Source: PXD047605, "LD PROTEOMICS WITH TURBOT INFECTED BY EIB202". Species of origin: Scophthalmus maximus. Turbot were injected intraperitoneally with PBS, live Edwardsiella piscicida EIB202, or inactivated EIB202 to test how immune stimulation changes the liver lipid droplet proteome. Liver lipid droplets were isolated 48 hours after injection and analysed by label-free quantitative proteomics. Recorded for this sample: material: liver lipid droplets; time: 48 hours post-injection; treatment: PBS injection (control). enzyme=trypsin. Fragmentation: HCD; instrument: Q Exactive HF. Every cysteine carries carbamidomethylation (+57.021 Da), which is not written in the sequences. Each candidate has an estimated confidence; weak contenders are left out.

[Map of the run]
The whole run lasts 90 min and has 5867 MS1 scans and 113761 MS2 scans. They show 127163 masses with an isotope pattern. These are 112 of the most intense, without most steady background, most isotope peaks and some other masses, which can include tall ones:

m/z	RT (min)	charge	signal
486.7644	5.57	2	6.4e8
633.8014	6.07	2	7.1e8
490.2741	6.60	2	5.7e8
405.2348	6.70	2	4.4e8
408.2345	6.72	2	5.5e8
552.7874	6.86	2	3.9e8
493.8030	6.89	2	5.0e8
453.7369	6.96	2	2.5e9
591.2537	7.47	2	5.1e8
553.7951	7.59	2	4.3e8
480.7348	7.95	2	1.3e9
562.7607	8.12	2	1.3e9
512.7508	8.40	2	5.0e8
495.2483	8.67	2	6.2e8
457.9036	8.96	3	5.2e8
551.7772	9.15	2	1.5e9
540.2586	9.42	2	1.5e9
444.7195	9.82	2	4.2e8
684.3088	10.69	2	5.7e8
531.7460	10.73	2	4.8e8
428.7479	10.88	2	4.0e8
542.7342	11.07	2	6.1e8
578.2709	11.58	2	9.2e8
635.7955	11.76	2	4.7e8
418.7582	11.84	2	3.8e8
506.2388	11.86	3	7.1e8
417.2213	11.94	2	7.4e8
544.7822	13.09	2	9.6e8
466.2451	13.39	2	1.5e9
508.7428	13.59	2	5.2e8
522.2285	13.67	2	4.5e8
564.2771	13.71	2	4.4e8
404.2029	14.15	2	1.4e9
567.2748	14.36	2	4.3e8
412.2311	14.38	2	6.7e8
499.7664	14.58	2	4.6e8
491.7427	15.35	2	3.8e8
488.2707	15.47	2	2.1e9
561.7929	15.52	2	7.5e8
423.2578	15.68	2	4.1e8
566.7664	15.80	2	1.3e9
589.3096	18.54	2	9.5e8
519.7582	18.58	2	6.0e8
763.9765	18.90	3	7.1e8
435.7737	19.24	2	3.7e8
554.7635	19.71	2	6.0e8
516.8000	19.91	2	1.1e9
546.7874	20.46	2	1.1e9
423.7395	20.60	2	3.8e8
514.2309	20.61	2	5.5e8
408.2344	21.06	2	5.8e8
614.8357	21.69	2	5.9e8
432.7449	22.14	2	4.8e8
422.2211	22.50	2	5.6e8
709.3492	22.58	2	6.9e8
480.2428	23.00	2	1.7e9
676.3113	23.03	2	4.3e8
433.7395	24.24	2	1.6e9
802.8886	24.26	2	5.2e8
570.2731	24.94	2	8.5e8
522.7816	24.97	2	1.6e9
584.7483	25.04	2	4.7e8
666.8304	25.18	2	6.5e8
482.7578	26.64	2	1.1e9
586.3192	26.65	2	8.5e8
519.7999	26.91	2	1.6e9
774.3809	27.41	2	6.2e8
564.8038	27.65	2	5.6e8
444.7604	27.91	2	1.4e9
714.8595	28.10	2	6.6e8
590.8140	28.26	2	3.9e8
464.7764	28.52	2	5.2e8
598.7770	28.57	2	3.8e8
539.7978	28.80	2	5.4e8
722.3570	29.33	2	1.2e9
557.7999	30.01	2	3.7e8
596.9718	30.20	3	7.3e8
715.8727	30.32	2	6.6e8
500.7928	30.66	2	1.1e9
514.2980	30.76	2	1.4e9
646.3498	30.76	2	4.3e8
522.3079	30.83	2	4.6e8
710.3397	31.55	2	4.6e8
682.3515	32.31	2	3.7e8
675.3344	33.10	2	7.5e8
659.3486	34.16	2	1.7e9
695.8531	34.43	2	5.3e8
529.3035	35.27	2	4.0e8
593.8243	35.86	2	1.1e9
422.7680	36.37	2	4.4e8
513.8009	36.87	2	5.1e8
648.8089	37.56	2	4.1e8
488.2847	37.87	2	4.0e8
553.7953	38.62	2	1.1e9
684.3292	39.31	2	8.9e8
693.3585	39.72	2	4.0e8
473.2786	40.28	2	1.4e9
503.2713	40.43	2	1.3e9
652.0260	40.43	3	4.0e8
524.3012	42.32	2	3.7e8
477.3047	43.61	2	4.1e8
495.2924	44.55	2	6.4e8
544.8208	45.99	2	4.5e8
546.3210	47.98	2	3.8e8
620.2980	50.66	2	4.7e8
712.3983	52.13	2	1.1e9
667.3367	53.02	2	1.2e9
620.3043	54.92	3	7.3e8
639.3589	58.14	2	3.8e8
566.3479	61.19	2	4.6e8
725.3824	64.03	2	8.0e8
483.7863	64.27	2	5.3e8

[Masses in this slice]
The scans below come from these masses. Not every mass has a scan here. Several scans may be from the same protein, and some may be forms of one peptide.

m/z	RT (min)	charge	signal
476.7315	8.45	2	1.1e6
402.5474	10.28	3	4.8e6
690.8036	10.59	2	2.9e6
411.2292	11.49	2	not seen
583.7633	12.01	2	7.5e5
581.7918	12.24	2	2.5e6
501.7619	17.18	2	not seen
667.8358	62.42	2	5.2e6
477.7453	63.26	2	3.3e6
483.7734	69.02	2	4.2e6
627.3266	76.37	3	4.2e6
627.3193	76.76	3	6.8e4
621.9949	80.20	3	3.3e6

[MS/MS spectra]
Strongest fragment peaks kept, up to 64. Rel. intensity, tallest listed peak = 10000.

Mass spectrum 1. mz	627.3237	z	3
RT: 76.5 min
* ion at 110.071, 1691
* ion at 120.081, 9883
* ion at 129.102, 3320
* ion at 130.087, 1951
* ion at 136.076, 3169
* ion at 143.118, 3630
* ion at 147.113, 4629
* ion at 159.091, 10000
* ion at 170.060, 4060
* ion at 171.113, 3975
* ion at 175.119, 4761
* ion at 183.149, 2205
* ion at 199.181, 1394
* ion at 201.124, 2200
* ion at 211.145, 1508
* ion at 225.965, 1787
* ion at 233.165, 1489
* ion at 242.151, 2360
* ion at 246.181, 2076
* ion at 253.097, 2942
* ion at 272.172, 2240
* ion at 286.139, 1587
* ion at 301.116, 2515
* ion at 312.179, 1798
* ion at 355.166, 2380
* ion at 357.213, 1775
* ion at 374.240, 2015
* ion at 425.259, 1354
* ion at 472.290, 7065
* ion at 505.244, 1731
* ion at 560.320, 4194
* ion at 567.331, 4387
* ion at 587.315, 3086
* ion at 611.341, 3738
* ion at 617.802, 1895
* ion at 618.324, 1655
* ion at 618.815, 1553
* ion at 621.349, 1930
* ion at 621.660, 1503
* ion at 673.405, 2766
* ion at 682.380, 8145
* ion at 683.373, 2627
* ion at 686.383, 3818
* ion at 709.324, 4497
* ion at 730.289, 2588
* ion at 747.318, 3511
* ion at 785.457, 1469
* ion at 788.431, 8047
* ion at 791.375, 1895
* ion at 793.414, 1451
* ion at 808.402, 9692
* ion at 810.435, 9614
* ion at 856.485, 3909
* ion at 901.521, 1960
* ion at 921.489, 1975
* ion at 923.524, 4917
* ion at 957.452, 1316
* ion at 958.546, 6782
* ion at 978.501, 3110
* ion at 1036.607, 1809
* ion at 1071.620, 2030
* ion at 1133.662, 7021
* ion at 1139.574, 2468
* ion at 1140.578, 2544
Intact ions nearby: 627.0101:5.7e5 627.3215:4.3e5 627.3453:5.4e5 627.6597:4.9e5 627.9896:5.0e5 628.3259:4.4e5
Peak labels:
159.09  immonium W
810.44  y6
682.38  y5
1133.66  y9
923.52  y7
175.12  y1
567.33  y9^2
611.34  y4
747.32  b6
730.29  b6-NH3
301.12  DAN internal
1036.61  y8
312.18  y2
110.07  immonium H
793.41  y6-NH3
425.26  y3
957.45  b8
Proposed peptide: WM[Oxidation]DANLPLLQAWLHR (99%)
From: Aminopeptidase (F2P81_014245, A0A6A4SNB5)

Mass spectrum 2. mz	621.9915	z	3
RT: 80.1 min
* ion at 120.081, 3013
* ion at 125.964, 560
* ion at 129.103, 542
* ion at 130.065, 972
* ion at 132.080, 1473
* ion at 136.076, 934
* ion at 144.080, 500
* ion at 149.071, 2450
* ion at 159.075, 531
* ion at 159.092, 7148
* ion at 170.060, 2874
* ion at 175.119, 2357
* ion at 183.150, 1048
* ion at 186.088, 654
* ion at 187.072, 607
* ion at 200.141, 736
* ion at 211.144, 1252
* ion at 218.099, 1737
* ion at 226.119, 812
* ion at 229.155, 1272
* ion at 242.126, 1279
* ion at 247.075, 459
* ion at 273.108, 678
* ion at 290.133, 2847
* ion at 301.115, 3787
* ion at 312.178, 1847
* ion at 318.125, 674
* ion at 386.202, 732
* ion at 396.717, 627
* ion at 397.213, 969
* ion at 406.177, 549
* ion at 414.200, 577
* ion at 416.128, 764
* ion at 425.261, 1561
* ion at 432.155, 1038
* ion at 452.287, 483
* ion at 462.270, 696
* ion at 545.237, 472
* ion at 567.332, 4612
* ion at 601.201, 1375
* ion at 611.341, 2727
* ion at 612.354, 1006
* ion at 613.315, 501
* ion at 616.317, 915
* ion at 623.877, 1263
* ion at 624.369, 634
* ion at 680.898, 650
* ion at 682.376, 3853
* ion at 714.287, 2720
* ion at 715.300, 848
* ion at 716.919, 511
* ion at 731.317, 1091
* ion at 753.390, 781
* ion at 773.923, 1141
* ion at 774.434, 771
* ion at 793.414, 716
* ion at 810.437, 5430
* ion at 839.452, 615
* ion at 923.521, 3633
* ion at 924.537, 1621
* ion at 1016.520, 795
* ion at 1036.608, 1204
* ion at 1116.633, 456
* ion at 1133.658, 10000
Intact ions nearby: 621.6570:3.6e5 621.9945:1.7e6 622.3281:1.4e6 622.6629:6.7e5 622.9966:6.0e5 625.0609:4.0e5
Against scan 1, the neutral mass is about 16.00 Da lighter. The peaks in common include that scan's y3, y4, y5, y6, y7, y8, y9 and y9^2. Moved by the same mass: scan 1's b6 to 731.32.
Peak labels:
1133.66  y9
159.09  immonium W
810.44  y6
567.33  y9^2
682.38  y5
301.12  DAN internal
923.52  y7
290.13  a2
611.34  y4
714.29  b6-NH3
175.12  y1
312.18  y2
425.26  y3
601.20  b5-NH3
623.88  y10^2
211.14  LP internal
1036.61  y8
773.92  y13^2
731.32  b6
183.15  LP-CO internal
432.16  MDAN internal
397.21  y6-NH3^2
616.32  precursor-NH3^3
793.41  y6-NH3
462.27  y7^2
318.13  b2
186.09  AN internal
680.90  y11^2
839.45  y14^2
187.07  DA internal
414.20  DANL internal
159.08  DA-CO internal
452.29  PLLQ internal
247.08  MD internal
1116.63  y9-NH3
Proposed peptide: WMDANLPLLQAWLHR (99%)
From: Aminopeptidase (F2P81_014245, A0A6A4SNB5)

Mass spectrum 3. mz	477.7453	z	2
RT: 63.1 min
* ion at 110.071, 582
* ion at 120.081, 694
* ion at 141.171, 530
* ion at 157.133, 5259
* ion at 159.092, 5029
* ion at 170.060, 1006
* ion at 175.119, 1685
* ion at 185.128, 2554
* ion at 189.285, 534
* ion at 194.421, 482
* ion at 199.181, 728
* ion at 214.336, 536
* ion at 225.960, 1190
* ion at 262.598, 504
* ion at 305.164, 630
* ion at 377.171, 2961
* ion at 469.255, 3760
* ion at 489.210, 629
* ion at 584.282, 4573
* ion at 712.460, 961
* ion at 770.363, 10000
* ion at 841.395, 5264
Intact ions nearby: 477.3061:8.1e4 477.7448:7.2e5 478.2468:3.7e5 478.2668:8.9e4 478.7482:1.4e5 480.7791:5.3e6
Peak labels:
770.36  y5
841.40  y6
157.13  a2
159.09  immonium W
584.28  y4
469.26  y3
377.17  y5-NH3^2
185.13  b2
175.12  y1
120.08  immonium F
305.16  y2-NH3
Proposed peptide: LAWDFFR (99%)
From: Aminopeptidase (F2P81_014245, A0A6A4SNB5)

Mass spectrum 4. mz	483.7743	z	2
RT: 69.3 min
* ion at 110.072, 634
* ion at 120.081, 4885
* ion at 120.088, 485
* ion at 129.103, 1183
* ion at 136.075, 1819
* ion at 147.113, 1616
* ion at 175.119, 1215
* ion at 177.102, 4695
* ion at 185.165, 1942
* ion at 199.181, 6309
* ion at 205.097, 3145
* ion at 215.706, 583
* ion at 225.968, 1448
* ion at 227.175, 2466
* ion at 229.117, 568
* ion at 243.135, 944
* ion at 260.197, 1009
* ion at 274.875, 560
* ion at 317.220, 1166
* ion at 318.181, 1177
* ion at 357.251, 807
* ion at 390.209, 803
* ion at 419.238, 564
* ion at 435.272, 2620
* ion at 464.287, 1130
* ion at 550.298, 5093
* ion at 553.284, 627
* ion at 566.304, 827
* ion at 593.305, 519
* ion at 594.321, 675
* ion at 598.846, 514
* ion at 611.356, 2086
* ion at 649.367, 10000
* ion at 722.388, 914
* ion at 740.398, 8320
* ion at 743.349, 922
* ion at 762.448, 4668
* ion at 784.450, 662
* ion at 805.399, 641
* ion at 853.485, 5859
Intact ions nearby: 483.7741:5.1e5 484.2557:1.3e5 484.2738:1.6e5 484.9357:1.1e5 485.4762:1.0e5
Peak labels:
649.37  y5
550.30  y4
120.08  immonium F
177.10  a2
762.45  y6
205.10  b2
435.27  y3
175.12  y1
318.18  b3
229.12  DL internal
Proposed peptide: GFIVDLFR (99%)
From: Aminopeptidase (F2P81_014245, A0A6A4SNB5)

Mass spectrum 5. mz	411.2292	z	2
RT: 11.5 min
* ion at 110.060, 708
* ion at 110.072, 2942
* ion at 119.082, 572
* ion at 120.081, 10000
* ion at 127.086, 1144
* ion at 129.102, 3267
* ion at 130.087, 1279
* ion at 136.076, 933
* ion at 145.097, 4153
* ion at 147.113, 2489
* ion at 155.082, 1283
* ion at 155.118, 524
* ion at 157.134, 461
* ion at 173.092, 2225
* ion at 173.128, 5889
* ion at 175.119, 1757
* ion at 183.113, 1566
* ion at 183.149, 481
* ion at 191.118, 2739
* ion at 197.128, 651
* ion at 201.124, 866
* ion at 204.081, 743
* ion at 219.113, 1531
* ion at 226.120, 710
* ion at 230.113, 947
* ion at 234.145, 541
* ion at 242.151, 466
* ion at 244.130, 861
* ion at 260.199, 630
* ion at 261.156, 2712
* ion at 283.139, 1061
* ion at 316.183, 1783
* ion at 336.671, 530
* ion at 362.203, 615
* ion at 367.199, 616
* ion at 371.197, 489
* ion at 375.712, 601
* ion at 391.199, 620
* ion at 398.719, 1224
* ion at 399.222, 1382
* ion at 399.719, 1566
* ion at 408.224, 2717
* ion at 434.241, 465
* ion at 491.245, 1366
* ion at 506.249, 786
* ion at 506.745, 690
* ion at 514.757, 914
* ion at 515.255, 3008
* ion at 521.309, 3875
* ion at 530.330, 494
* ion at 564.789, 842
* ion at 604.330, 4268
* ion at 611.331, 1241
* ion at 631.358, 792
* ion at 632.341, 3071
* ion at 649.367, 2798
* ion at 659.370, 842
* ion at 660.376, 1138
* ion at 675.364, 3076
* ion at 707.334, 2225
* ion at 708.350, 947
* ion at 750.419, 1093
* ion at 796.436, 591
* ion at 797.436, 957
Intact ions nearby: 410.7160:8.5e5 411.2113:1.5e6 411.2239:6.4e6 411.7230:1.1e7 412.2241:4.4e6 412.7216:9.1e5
Peak labels:
120.08  immonium F
145.10  a2
521.31  y4
129.10  y1-H2O
632.34  y5-NH3
649.37  y5
408.22  y3
261.16  y2
147.11  y1
173.09  b2
155.08  b2-H2O
130.09  y1-NH3
750.42  y6
283.14  b3-H2O
244.13  y2-NH3
391.20  y3-NH3
367.20  y6-NH3^2
375.71  y6^2
Proposed peptide: ATQLFNK (99%)
From: Aminopeptidase (F2P81_014245, A0A6A4SNB5)
Probably co-isolated: FAIEQSK, 2+, precursor 411.72. Ions: b2 219.11, y2 234.15, y3 362.20, y4 491.25, y5 604.33, y6 675.36

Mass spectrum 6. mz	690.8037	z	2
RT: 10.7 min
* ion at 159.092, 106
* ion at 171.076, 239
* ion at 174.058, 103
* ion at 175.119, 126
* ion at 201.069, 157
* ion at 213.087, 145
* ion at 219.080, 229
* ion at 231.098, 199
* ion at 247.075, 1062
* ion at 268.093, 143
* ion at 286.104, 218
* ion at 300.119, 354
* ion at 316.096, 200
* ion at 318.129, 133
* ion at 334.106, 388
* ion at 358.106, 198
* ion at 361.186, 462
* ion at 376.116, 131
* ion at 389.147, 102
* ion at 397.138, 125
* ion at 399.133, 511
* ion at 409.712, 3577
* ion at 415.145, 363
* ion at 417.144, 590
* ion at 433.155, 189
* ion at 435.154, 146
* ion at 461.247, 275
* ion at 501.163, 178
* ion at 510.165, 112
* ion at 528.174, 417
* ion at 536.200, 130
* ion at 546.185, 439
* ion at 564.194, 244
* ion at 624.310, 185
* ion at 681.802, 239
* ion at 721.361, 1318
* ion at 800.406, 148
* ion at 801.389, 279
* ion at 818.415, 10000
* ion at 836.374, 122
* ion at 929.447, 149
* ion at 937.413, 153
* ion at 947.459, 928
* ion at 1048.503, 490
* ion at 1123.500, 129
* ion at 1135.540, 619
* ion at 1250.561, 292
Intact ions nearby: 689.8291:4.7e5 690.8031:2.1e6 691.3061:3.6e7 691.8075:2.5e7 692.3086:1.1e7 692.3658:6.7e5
Peak labels:
681.80  precursor-H2O^2
937.41  y9
1123.50  y10
175.12  y1
836.37  y8
159.09  immonium W
Proposed peptide: QEWTDSGSVSER (90%)
From: Aminopeptidase (F2P81_014245, A0A6A4SNB5)
Probably co-isolated: MDSTEPPYSQAR, 2+, precursor 691.31. Ions: b2 247.08, b3 334.11, b4 435.15, y4 461.25, b5 564.19, y5 624.31, y6 721.36, y7 818.42, y8 947.46, y9 1048.50, y10 1135.54, y11 1250.56

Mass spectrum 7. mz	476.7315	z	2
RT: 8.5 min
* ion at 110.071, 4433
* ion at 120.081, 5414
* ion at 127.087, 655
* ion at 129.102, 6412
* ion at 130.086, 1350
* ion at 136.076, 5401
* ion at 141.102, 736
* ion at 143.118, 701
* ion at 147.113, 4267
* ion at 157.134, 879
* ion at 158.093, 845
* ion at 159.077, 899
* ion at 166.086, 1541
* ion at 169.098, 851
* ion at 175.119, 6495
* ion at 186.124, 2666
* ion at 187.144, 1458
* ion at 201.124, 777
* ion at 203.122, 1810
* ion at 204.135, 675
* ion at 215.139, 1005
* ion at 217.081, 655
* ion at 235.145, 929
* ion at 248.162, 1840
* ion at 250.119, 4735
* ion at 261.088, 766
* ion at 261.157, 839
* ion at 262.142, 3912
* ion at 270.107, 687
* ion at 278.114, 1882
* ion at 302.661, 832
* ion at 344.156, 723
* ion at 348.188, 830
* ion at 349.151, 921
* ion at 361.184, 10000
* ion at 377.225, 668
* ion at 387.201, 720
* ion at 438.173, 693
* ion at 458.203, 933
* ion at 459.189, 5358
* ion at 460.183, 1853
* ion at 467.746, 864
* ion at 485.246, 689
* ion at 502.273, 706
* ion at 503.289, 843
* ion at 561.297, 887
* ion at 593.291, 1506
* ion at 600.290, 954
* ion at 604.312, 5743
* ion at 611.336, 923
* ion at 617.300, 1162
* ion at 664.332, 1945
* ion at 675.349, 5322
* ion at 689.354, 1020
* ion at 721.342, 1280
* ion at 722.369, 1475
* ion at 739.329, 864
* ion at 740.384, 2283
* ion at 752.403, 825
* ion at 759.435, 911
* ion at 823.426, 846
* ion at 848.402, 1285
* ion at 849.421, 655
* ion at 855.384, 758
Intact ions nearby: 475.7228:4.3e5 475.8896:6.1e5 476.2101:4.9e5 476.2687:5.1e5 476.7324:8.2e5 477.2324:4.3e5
Peak labels:
129.10  y1-H2O
604.31  y5
136.08  immonium Y
675.35  y6
250.12  a2
147.11  y1
278.11  b2
248.16  y2
130.09  y1-NH3
349.15  b3
302.66  y5^2
261.09  b2-NH3
Proposed peptide: NYAPCVTK (98%)
From: Aminopeptidase (F2P81_014245, A0A6A4SNB5)

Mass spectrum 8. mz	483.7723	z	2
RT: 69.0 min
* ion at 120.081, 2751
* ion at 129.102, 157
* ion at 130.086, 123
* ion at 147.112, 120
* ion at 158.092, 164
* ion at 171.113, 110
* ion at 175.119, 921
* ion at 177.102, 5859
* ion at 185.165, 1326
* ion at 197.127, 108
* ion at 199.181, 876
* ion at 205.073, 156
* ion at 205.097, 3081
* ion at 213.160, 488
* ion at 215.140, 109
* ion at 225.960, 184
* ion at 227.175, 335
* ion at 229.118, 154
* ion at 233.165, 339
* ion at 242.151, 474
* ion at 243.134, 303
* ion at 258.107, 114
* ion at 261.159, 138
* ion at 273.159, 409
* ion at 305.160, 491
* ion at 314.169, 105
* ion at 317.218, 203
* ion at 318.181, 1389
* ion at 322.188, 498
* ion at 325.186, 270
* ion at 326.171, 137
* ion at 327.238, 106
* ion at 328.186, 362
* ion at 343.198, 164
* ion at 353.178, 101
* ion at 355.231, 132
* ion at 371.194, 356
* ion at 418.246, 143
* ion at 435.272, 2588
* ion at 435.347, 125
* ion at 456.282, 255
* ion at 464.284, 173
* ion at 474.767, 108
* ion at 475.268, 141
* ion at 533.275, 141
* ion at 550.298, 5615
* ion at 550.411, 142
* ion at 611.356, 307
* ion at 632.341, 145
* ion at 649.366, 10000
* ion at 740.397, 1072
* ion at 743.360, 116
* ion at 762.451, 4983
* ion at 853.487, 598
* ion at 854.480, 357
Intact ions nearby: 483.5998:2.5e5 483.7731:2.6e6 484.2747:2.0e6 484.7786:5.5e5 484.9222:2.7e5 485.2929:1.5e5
The same precursor as scan 4 and at about the same time. The peaks in common include that scan's b2, b3, y1, y3, y4, y5 and y6.
Peak labels:
649.37  y5
177.10  a2
550.30  y4
762.45  y6
205.10  b2
120.08  immonium F
435.27  y3
318.18  b3
185.17  IV-CO internal
175.12  y1
322.19  y2
305.16  y2-NH3
213.16  IV internal
328.19  IVD internal
233.17  FI-CO internal
325.19  y5^2
158.09  y1-NH3
229.12  DL internal
632.34  y5-NH3
418.25  y3-NH3
533.28  y4-NH3
261.16  FI internal
474.77  precursor-H2O^2
Proposed peptide: GFIVDLFR (99%)
From: Aminopeptidase (F2P81_014245, A0A6A4SNB5)
Probably co-isolated: ILEFFGLK, 2+, precursor 483.79. Ions: y1 147.11, b2 227.18, y3 317.22, y4 464.28, y5 611.36, y6 740.40, y7 853.49

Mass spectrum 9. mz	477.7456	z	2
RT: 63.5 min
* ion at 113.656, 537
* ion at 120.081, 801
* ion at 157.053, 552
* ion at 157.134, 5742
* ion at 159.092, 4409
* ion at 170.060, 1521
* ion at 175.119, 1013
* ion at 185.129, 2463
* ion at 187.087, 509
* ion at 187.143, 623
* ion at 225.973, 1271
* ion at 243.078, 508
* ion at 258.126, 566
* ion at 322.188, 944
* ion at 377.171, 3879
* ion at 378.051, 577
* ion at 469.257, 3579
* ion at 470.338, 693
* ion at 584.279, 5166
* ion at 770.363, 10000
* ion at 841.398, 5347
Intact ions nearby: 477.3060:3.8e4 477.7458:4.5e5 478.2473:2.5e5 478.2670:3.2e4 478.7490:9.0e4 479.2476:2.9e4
Same precursor as scan 3 and at about the same time. Recurring here: scan 3's b2, y1, y3, y4, y5 and y6.
Peak labels:
770.36  y5
157.13  a2
841.40  y6
584.28  y4
159.09  immonium W
377.17  y5-NH3^2
469.26  y3
185.13  b2
175.12  y1
322.19  y2
120.08  immonium F
258.13  AW internal
Proposed peptide: LAWDFFR (99%)
From: Aminopeptidase (F2P81_014245, A0A6A4SNB5)

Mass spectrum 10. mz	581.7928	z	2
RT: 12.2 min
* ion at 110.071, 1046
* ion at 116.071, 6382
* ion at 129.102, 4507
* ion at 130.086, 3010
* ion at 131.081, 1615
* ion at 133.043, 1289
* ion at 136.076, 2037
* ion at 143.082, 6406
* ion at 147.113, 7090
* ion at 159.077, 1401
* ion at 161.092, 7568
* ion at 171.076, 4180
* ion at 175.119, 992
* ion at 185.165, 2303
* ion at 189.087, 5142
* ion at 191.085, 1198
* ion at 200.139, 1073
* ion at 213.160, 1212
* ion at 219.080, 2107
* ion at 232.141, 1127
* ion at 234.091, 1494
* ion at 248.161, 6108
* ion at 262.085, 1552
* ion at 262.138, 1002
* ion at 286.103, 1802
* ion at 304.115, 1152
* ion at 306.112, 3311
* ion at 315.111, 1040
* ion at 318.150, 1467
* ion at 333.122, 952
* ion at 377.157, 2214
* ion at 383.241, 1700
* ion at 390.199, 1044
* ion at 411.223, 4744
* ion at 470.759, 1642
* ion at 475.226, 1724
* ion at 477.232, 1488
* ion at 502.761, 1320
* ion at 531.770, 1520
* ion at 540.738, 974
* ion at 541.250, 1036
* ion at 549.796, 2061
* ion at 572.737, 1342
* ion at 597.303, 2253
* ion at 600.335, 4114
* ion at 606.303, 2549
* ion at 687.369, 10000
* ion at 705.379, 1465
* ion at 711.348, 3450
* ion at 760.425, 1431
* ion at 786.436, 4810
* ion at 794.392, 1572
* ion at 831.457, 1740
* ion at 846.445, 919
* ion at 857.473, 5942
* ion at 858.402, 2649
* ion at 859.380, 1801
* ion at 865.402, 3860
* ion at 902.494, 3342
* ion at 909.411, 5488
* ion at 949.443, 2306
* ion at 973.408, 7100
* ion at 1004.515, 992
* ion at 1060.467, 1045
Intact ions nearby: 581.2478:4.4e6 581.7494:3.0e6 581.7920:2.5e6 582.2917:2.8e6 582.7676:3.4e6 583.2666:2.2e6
Peak labels:
687.37  y6
147.11  y1
857.47  y8
786.44  y7
129.10  y1-H2O
600.34  y5
306.11  b3
130.09  y1-NH3
549.80  precursor-CH4SO^2
470.76  y9-CH4SO^2
131.08  a2
318.15  M[Oxidation]AV internal
159.08  b2
502.76  y9^2
390.20  y3
262.14  y2
1004.52  y9
Proposed peptide: SAM[Oxidation]AVSPLQDK (99%)
From: Aminopeptidase (F2P81_014245, A0A6A4SNB5)
Probably co-isolated: STDM[Oxidation]NWYTK, 2+, precursor 581.25. Ions: b2 189.09, y2 248.16, b3 304.12, y3 411.22, y4 597.30, y5 711.35, y7 973.41

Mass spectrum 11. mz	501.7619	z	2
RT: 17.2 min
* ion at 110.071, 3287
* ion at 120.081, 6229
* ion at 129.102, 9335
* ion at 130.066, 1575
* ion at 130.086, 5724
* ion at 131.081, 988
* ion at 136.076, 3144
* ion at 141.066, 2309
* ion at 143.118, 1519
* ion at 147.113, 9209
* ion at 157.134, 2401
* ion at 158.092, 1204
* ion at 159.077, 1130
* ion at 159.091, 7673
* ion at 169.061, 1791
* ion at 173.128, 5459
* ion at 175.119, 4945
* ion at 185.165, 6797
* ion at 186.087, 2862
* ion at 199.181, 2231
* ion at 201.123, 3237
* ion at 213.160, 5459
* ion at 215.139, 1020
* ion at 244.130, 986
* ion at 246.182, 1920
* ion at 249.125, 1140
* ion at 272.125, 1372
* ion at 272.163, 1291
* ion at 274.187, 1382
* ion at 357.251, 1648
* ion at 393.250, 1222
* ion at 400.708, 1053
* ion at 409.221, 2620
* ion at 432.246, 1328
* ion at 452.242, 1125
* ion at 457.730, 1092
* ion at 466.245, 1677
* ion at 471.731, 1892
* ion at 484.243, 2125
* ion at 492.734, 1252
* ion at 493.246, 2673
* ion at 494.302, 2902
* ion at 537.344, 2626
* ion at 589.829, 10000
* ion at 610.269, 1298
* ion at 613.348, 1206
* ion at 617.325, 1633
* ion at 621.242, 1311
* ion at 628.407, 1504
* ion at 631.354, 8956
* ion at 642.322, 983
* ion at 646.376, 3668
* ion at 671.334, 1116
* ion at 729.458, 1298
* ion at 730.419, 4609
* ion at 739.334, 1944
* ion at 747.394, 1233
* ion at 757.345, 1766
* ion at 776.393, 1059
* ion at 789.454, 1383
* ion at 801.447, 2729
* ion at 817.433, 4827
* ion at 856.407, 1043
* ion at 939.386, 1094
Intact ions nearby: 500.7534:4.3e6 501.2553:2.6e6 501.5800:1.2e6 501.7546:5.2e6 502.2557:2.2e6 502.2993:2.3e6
Peak labels:
129.10  y1-H2O
147.11  y1
631.35  y5
159.09  immonium W
120.08  immonium F
130.09  y1-NH3
817.43  y6
110.07  immonium H
494.30  y4
186.09  b2
493.25  precursor-NH3^2
409.22  y6^2
739.33  b6-H2O
246.18  y2
169.06  b2-NH3
757.35  b6
466.25  y7^2
610.27  b5
393.25  y3
613.35  y5-H2O
158.09  a2
249.13  TF internal
457.73  y7-NH3^2
400.71  y6-NH3^2
856.41  b7
Proposed peptide: ANWHTFVK (99%)
From: Aminopeptidase (F2P81_014245, A0A6A4SNB5)

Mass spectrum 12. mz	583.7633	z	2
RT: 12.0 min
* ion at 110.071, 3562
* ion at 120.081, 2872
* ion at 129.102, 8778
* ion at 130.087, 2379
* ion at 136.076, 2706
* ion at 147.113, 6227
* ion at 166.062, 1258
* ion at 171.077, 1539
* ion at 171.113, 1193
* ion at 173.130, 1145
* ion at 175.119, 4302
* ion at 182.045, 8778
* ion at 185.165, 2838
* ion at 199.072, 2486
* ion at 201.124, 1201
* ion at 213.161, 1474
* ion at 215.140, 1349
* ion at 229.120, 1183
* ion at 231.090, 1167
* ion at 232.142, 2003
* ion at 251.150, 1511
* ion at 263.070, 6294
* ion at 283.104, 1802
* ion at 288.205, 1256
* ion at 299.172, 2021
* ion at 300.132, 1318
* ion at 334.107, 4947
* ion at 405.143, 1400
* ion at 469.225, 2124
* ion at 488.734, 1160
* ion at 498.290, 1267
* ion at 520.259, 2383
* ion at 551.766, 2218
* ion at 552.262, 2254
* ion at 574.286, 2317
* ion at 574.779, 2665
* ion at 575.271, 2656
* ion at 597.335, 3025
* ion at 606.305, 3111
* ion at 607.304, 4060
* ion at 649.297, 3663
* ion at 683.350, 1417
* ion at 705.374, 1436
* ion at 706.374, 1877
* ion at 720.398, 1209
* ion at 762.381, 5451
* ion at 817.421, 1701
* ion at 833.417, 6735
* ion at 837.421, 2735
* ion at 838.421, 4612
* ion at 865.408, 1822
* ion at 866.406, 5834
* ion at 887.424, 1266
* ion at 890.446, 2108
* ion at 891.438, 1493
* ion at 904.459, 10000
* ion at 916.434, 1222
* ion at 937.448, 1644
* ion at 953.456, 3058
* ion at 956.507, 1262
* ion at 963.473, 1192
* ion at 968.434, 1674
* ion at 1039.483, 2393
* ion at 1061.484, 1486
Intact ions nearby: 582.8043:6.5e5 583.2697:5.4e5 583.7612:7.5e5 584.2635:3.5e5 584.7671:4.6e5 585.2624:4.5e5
Peak labels:
904.46  y8
129.10  y1-H2O
833.42  y7
263.07  b2
147.11  y1
762.38  y6
334.11  b3
649.30  y5
199.07  b2-CH4SO
520.26  y4
130.09  y1-NH3
551.77  precursor-CH4SO^2
405.14  b4
887.42  y8-NH3
Proposed peptide: DM[Oxidation]AALENQMK (99%)
From: Aminopeptidase (F2P81_014245, A0A6A4SNB5)
Probably co-isolated: NGQCVNM[Oxidation]IGR, 2+, precursor 582.77. Ions: y1 175.12, y2 232.14, b3 300.13, y5 606.31, y6 705.37, y7 865.41

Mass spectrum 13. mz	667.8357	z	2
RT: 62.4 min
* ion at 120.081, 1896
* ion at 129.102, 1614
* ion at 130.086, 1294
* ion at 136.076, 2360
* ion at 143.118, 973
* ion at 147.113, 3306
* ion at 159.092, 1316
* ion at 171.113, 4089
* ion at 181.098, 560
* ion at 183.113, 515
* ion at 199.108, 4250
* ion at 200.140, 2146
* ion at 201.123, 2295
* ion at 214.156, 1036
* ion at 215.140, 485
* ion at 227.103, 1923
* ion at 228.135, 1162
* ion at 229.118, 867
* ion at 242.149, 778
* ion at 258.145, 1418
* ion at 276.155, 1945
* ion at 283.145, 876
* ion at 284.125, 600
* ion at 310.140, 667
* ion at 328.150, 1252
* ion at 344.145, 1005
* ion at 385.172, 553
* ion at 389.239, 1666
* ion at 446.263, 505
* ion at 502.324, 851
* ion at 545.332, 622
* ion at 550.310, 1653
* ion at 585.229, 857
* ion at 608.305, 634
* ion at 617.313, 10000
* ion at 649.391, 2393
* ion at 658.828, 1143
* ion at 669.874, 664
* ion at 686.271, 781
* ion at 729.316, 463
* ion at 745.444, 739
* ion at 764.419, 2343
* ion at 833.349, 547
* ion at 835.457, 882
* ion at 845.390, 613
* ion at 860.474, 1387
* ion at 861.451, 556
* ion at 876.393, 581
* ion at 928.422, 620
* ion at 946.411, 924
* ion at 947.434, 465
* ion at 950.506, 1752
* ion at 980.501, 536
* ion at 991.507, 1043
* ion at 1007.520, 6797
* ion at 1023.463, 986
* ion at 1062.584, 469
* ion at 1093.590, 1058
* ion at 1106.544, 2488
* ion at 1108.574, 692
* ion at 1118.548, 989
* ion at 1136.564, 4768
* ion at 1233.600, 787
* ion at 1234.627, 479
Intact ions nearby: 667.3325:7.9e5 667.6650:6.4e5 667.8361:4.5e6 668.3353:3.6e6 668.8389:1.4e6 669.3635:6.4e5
Peak labels:
617.31  y10^2
1007.52  y8
1136.56  y9
199.11  b2
171.11  a2
147.11  y1
649.39  y5
764.42  y6
276.16  y2
227.10  PE internal
120.08  immonium F
950.51  y7
389.24  y3
129.10  y1-H2O
258.15  y2-H2O
159.09  immonium W
130.09  y1-NH3
328.15  b3
658.83  precursor-H2O^2
1118.55  y9-H2O
585.23  PEGWD internal
502.32  y4
686.27  b6
310.14  b3-H2O
608.31  y10-H2O^2
928.42  b8-H2O
284.13  PEG internal
181.10  b2-H2O
385.17  b4
833.35  b7
Proposed peptide: TPEGWDFLLEK (99%)
From: Aminopeptidase (F2P81_014245, A0A6A4SNB5)

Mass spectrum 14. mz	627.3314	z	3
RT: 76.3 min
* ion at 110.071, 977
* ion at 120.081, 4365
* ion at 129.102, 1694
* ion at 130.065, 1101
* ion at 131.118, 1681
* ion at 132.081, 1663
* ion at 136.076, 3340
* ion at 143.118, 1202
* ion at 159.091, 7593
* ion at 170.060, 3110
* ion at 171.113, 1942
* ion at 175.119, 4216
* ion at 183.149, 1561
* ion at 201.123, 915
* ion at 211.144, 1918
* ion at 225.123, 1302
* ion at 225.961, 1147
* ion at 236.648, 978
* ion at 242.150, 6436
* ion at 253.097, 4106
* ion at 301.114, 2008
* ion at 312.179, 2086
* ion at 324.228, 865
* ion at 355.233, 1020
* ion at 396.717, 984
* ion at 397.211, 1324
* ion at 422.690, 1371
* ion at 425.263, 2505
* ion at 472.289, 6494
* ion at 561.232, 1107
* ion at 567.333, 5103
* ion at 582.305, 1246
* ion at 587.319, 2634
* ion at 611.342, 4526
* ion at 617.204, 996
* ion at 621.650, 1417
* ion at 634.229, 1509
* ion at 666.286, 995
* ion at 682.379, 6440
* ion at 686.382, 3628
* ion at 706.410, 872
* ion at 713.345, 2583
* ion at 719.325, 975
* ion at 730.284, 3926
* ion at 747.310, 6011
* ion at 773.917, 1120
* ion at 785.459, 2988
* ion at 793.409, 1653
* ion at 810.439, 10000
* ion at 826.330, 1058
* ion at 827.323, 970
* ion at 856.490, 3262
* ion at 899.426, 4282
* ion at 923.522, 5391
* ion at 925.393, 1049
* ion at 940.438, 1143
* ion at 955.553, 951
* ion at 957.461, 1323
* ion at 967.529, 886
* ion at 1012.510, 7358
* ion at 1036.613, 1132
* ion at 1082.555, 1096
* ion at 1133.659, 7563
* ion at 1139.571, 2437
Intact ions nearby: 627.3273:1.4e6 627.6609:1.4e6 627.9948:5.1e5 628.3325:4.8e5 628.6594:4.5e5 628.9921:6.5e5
The same precursor as scan 1 and at about the same time. Shared peaks include that scan's y3, y4, y5, y6, y7, y8, y9 and y9^2.
Peak labels:
810.44  y6
159.09  immonium W
1133.66  y9
682.38  y5
242.15  LQ internal
747.31  b6
923.52  y7
567.33  y9^2
611.34  y4
175.12  y1
730.28  b6-NH3
425.26  y3
312.18  y2
301.11  DAN internal
211.14  LP internal
793.41  y6-NH3
183.15  LP-CO internal
634.23  b5
621.65  precursor-NH3^3
397.21  y6-NH3^2
957.46  b8
1036.61  y8
355.23  LLQ internal
617.20  b5-NH3
110.07  immonium H
324.23  LPL internal
Proposed peptide: WM[Oxidation]DANLPLLQAWLHR (90%)
From: Aminopeptidase (F2P81_014245, A0A6A4SNB5)

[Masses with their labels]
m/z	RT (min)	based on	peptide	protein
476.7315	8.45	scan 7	NYAPCVTK	Aminopeptidase (A0A6A4SNB5)
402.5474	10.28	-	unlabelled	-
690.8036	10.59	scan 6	QEWTDSGSVSER	Aminopeptidase (A0A6A4SNB5)
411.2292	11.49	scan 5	ATQLFNK	Aminopeptidase (A0A6A4SNB5)
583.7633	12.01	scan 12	DM[Oxidation]AALENQMK	Aminopeptidase (A0A6A4SNB5)
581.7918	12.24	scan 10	SAM[Oxidation]AVSPLQDK	Aminopeptidase (A0A6A4SNB5)
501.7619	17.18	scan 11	ANWHTFVK	Aminopeptidase (A0A6A4SNB5)
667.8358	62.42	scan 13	TPEGWDFLLEK	Aminopeptidase (A0A6A4SNB5)
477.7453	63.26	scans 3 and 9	LAWDFFR	Aminopeptidase (A0A6A4SNB5)
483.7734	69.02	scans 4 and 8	GFIVDLFR	Aminopeptidase (A0A6A4SNB5)
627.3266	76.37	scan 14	WM[Oxidation]DANLPLLQAWLHR	Aminopeptidase (A0A6A4SNB5)
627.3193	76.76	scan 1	WM[Oxidation]DANLPLLQAWLHR	Aminopeptidase (A0A6A4SNB5)
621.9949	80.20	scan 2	WMDANLPLLQAWLHR	Aminopeptidase (A0A6A4SNB5)

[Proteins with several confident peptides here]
- Scans 1, 2, 3, 4, 5, 6, 7, 8, 9, 10, 11, 12, 13 and 14: 10 peptides of Aminopeptidase (F2P81_014245, A0A6A4SNB5). These scans cover residues 686-703, 709-720, 734-748, 773-783, 798-808, 843-857 and 917-931 of its 941 residues.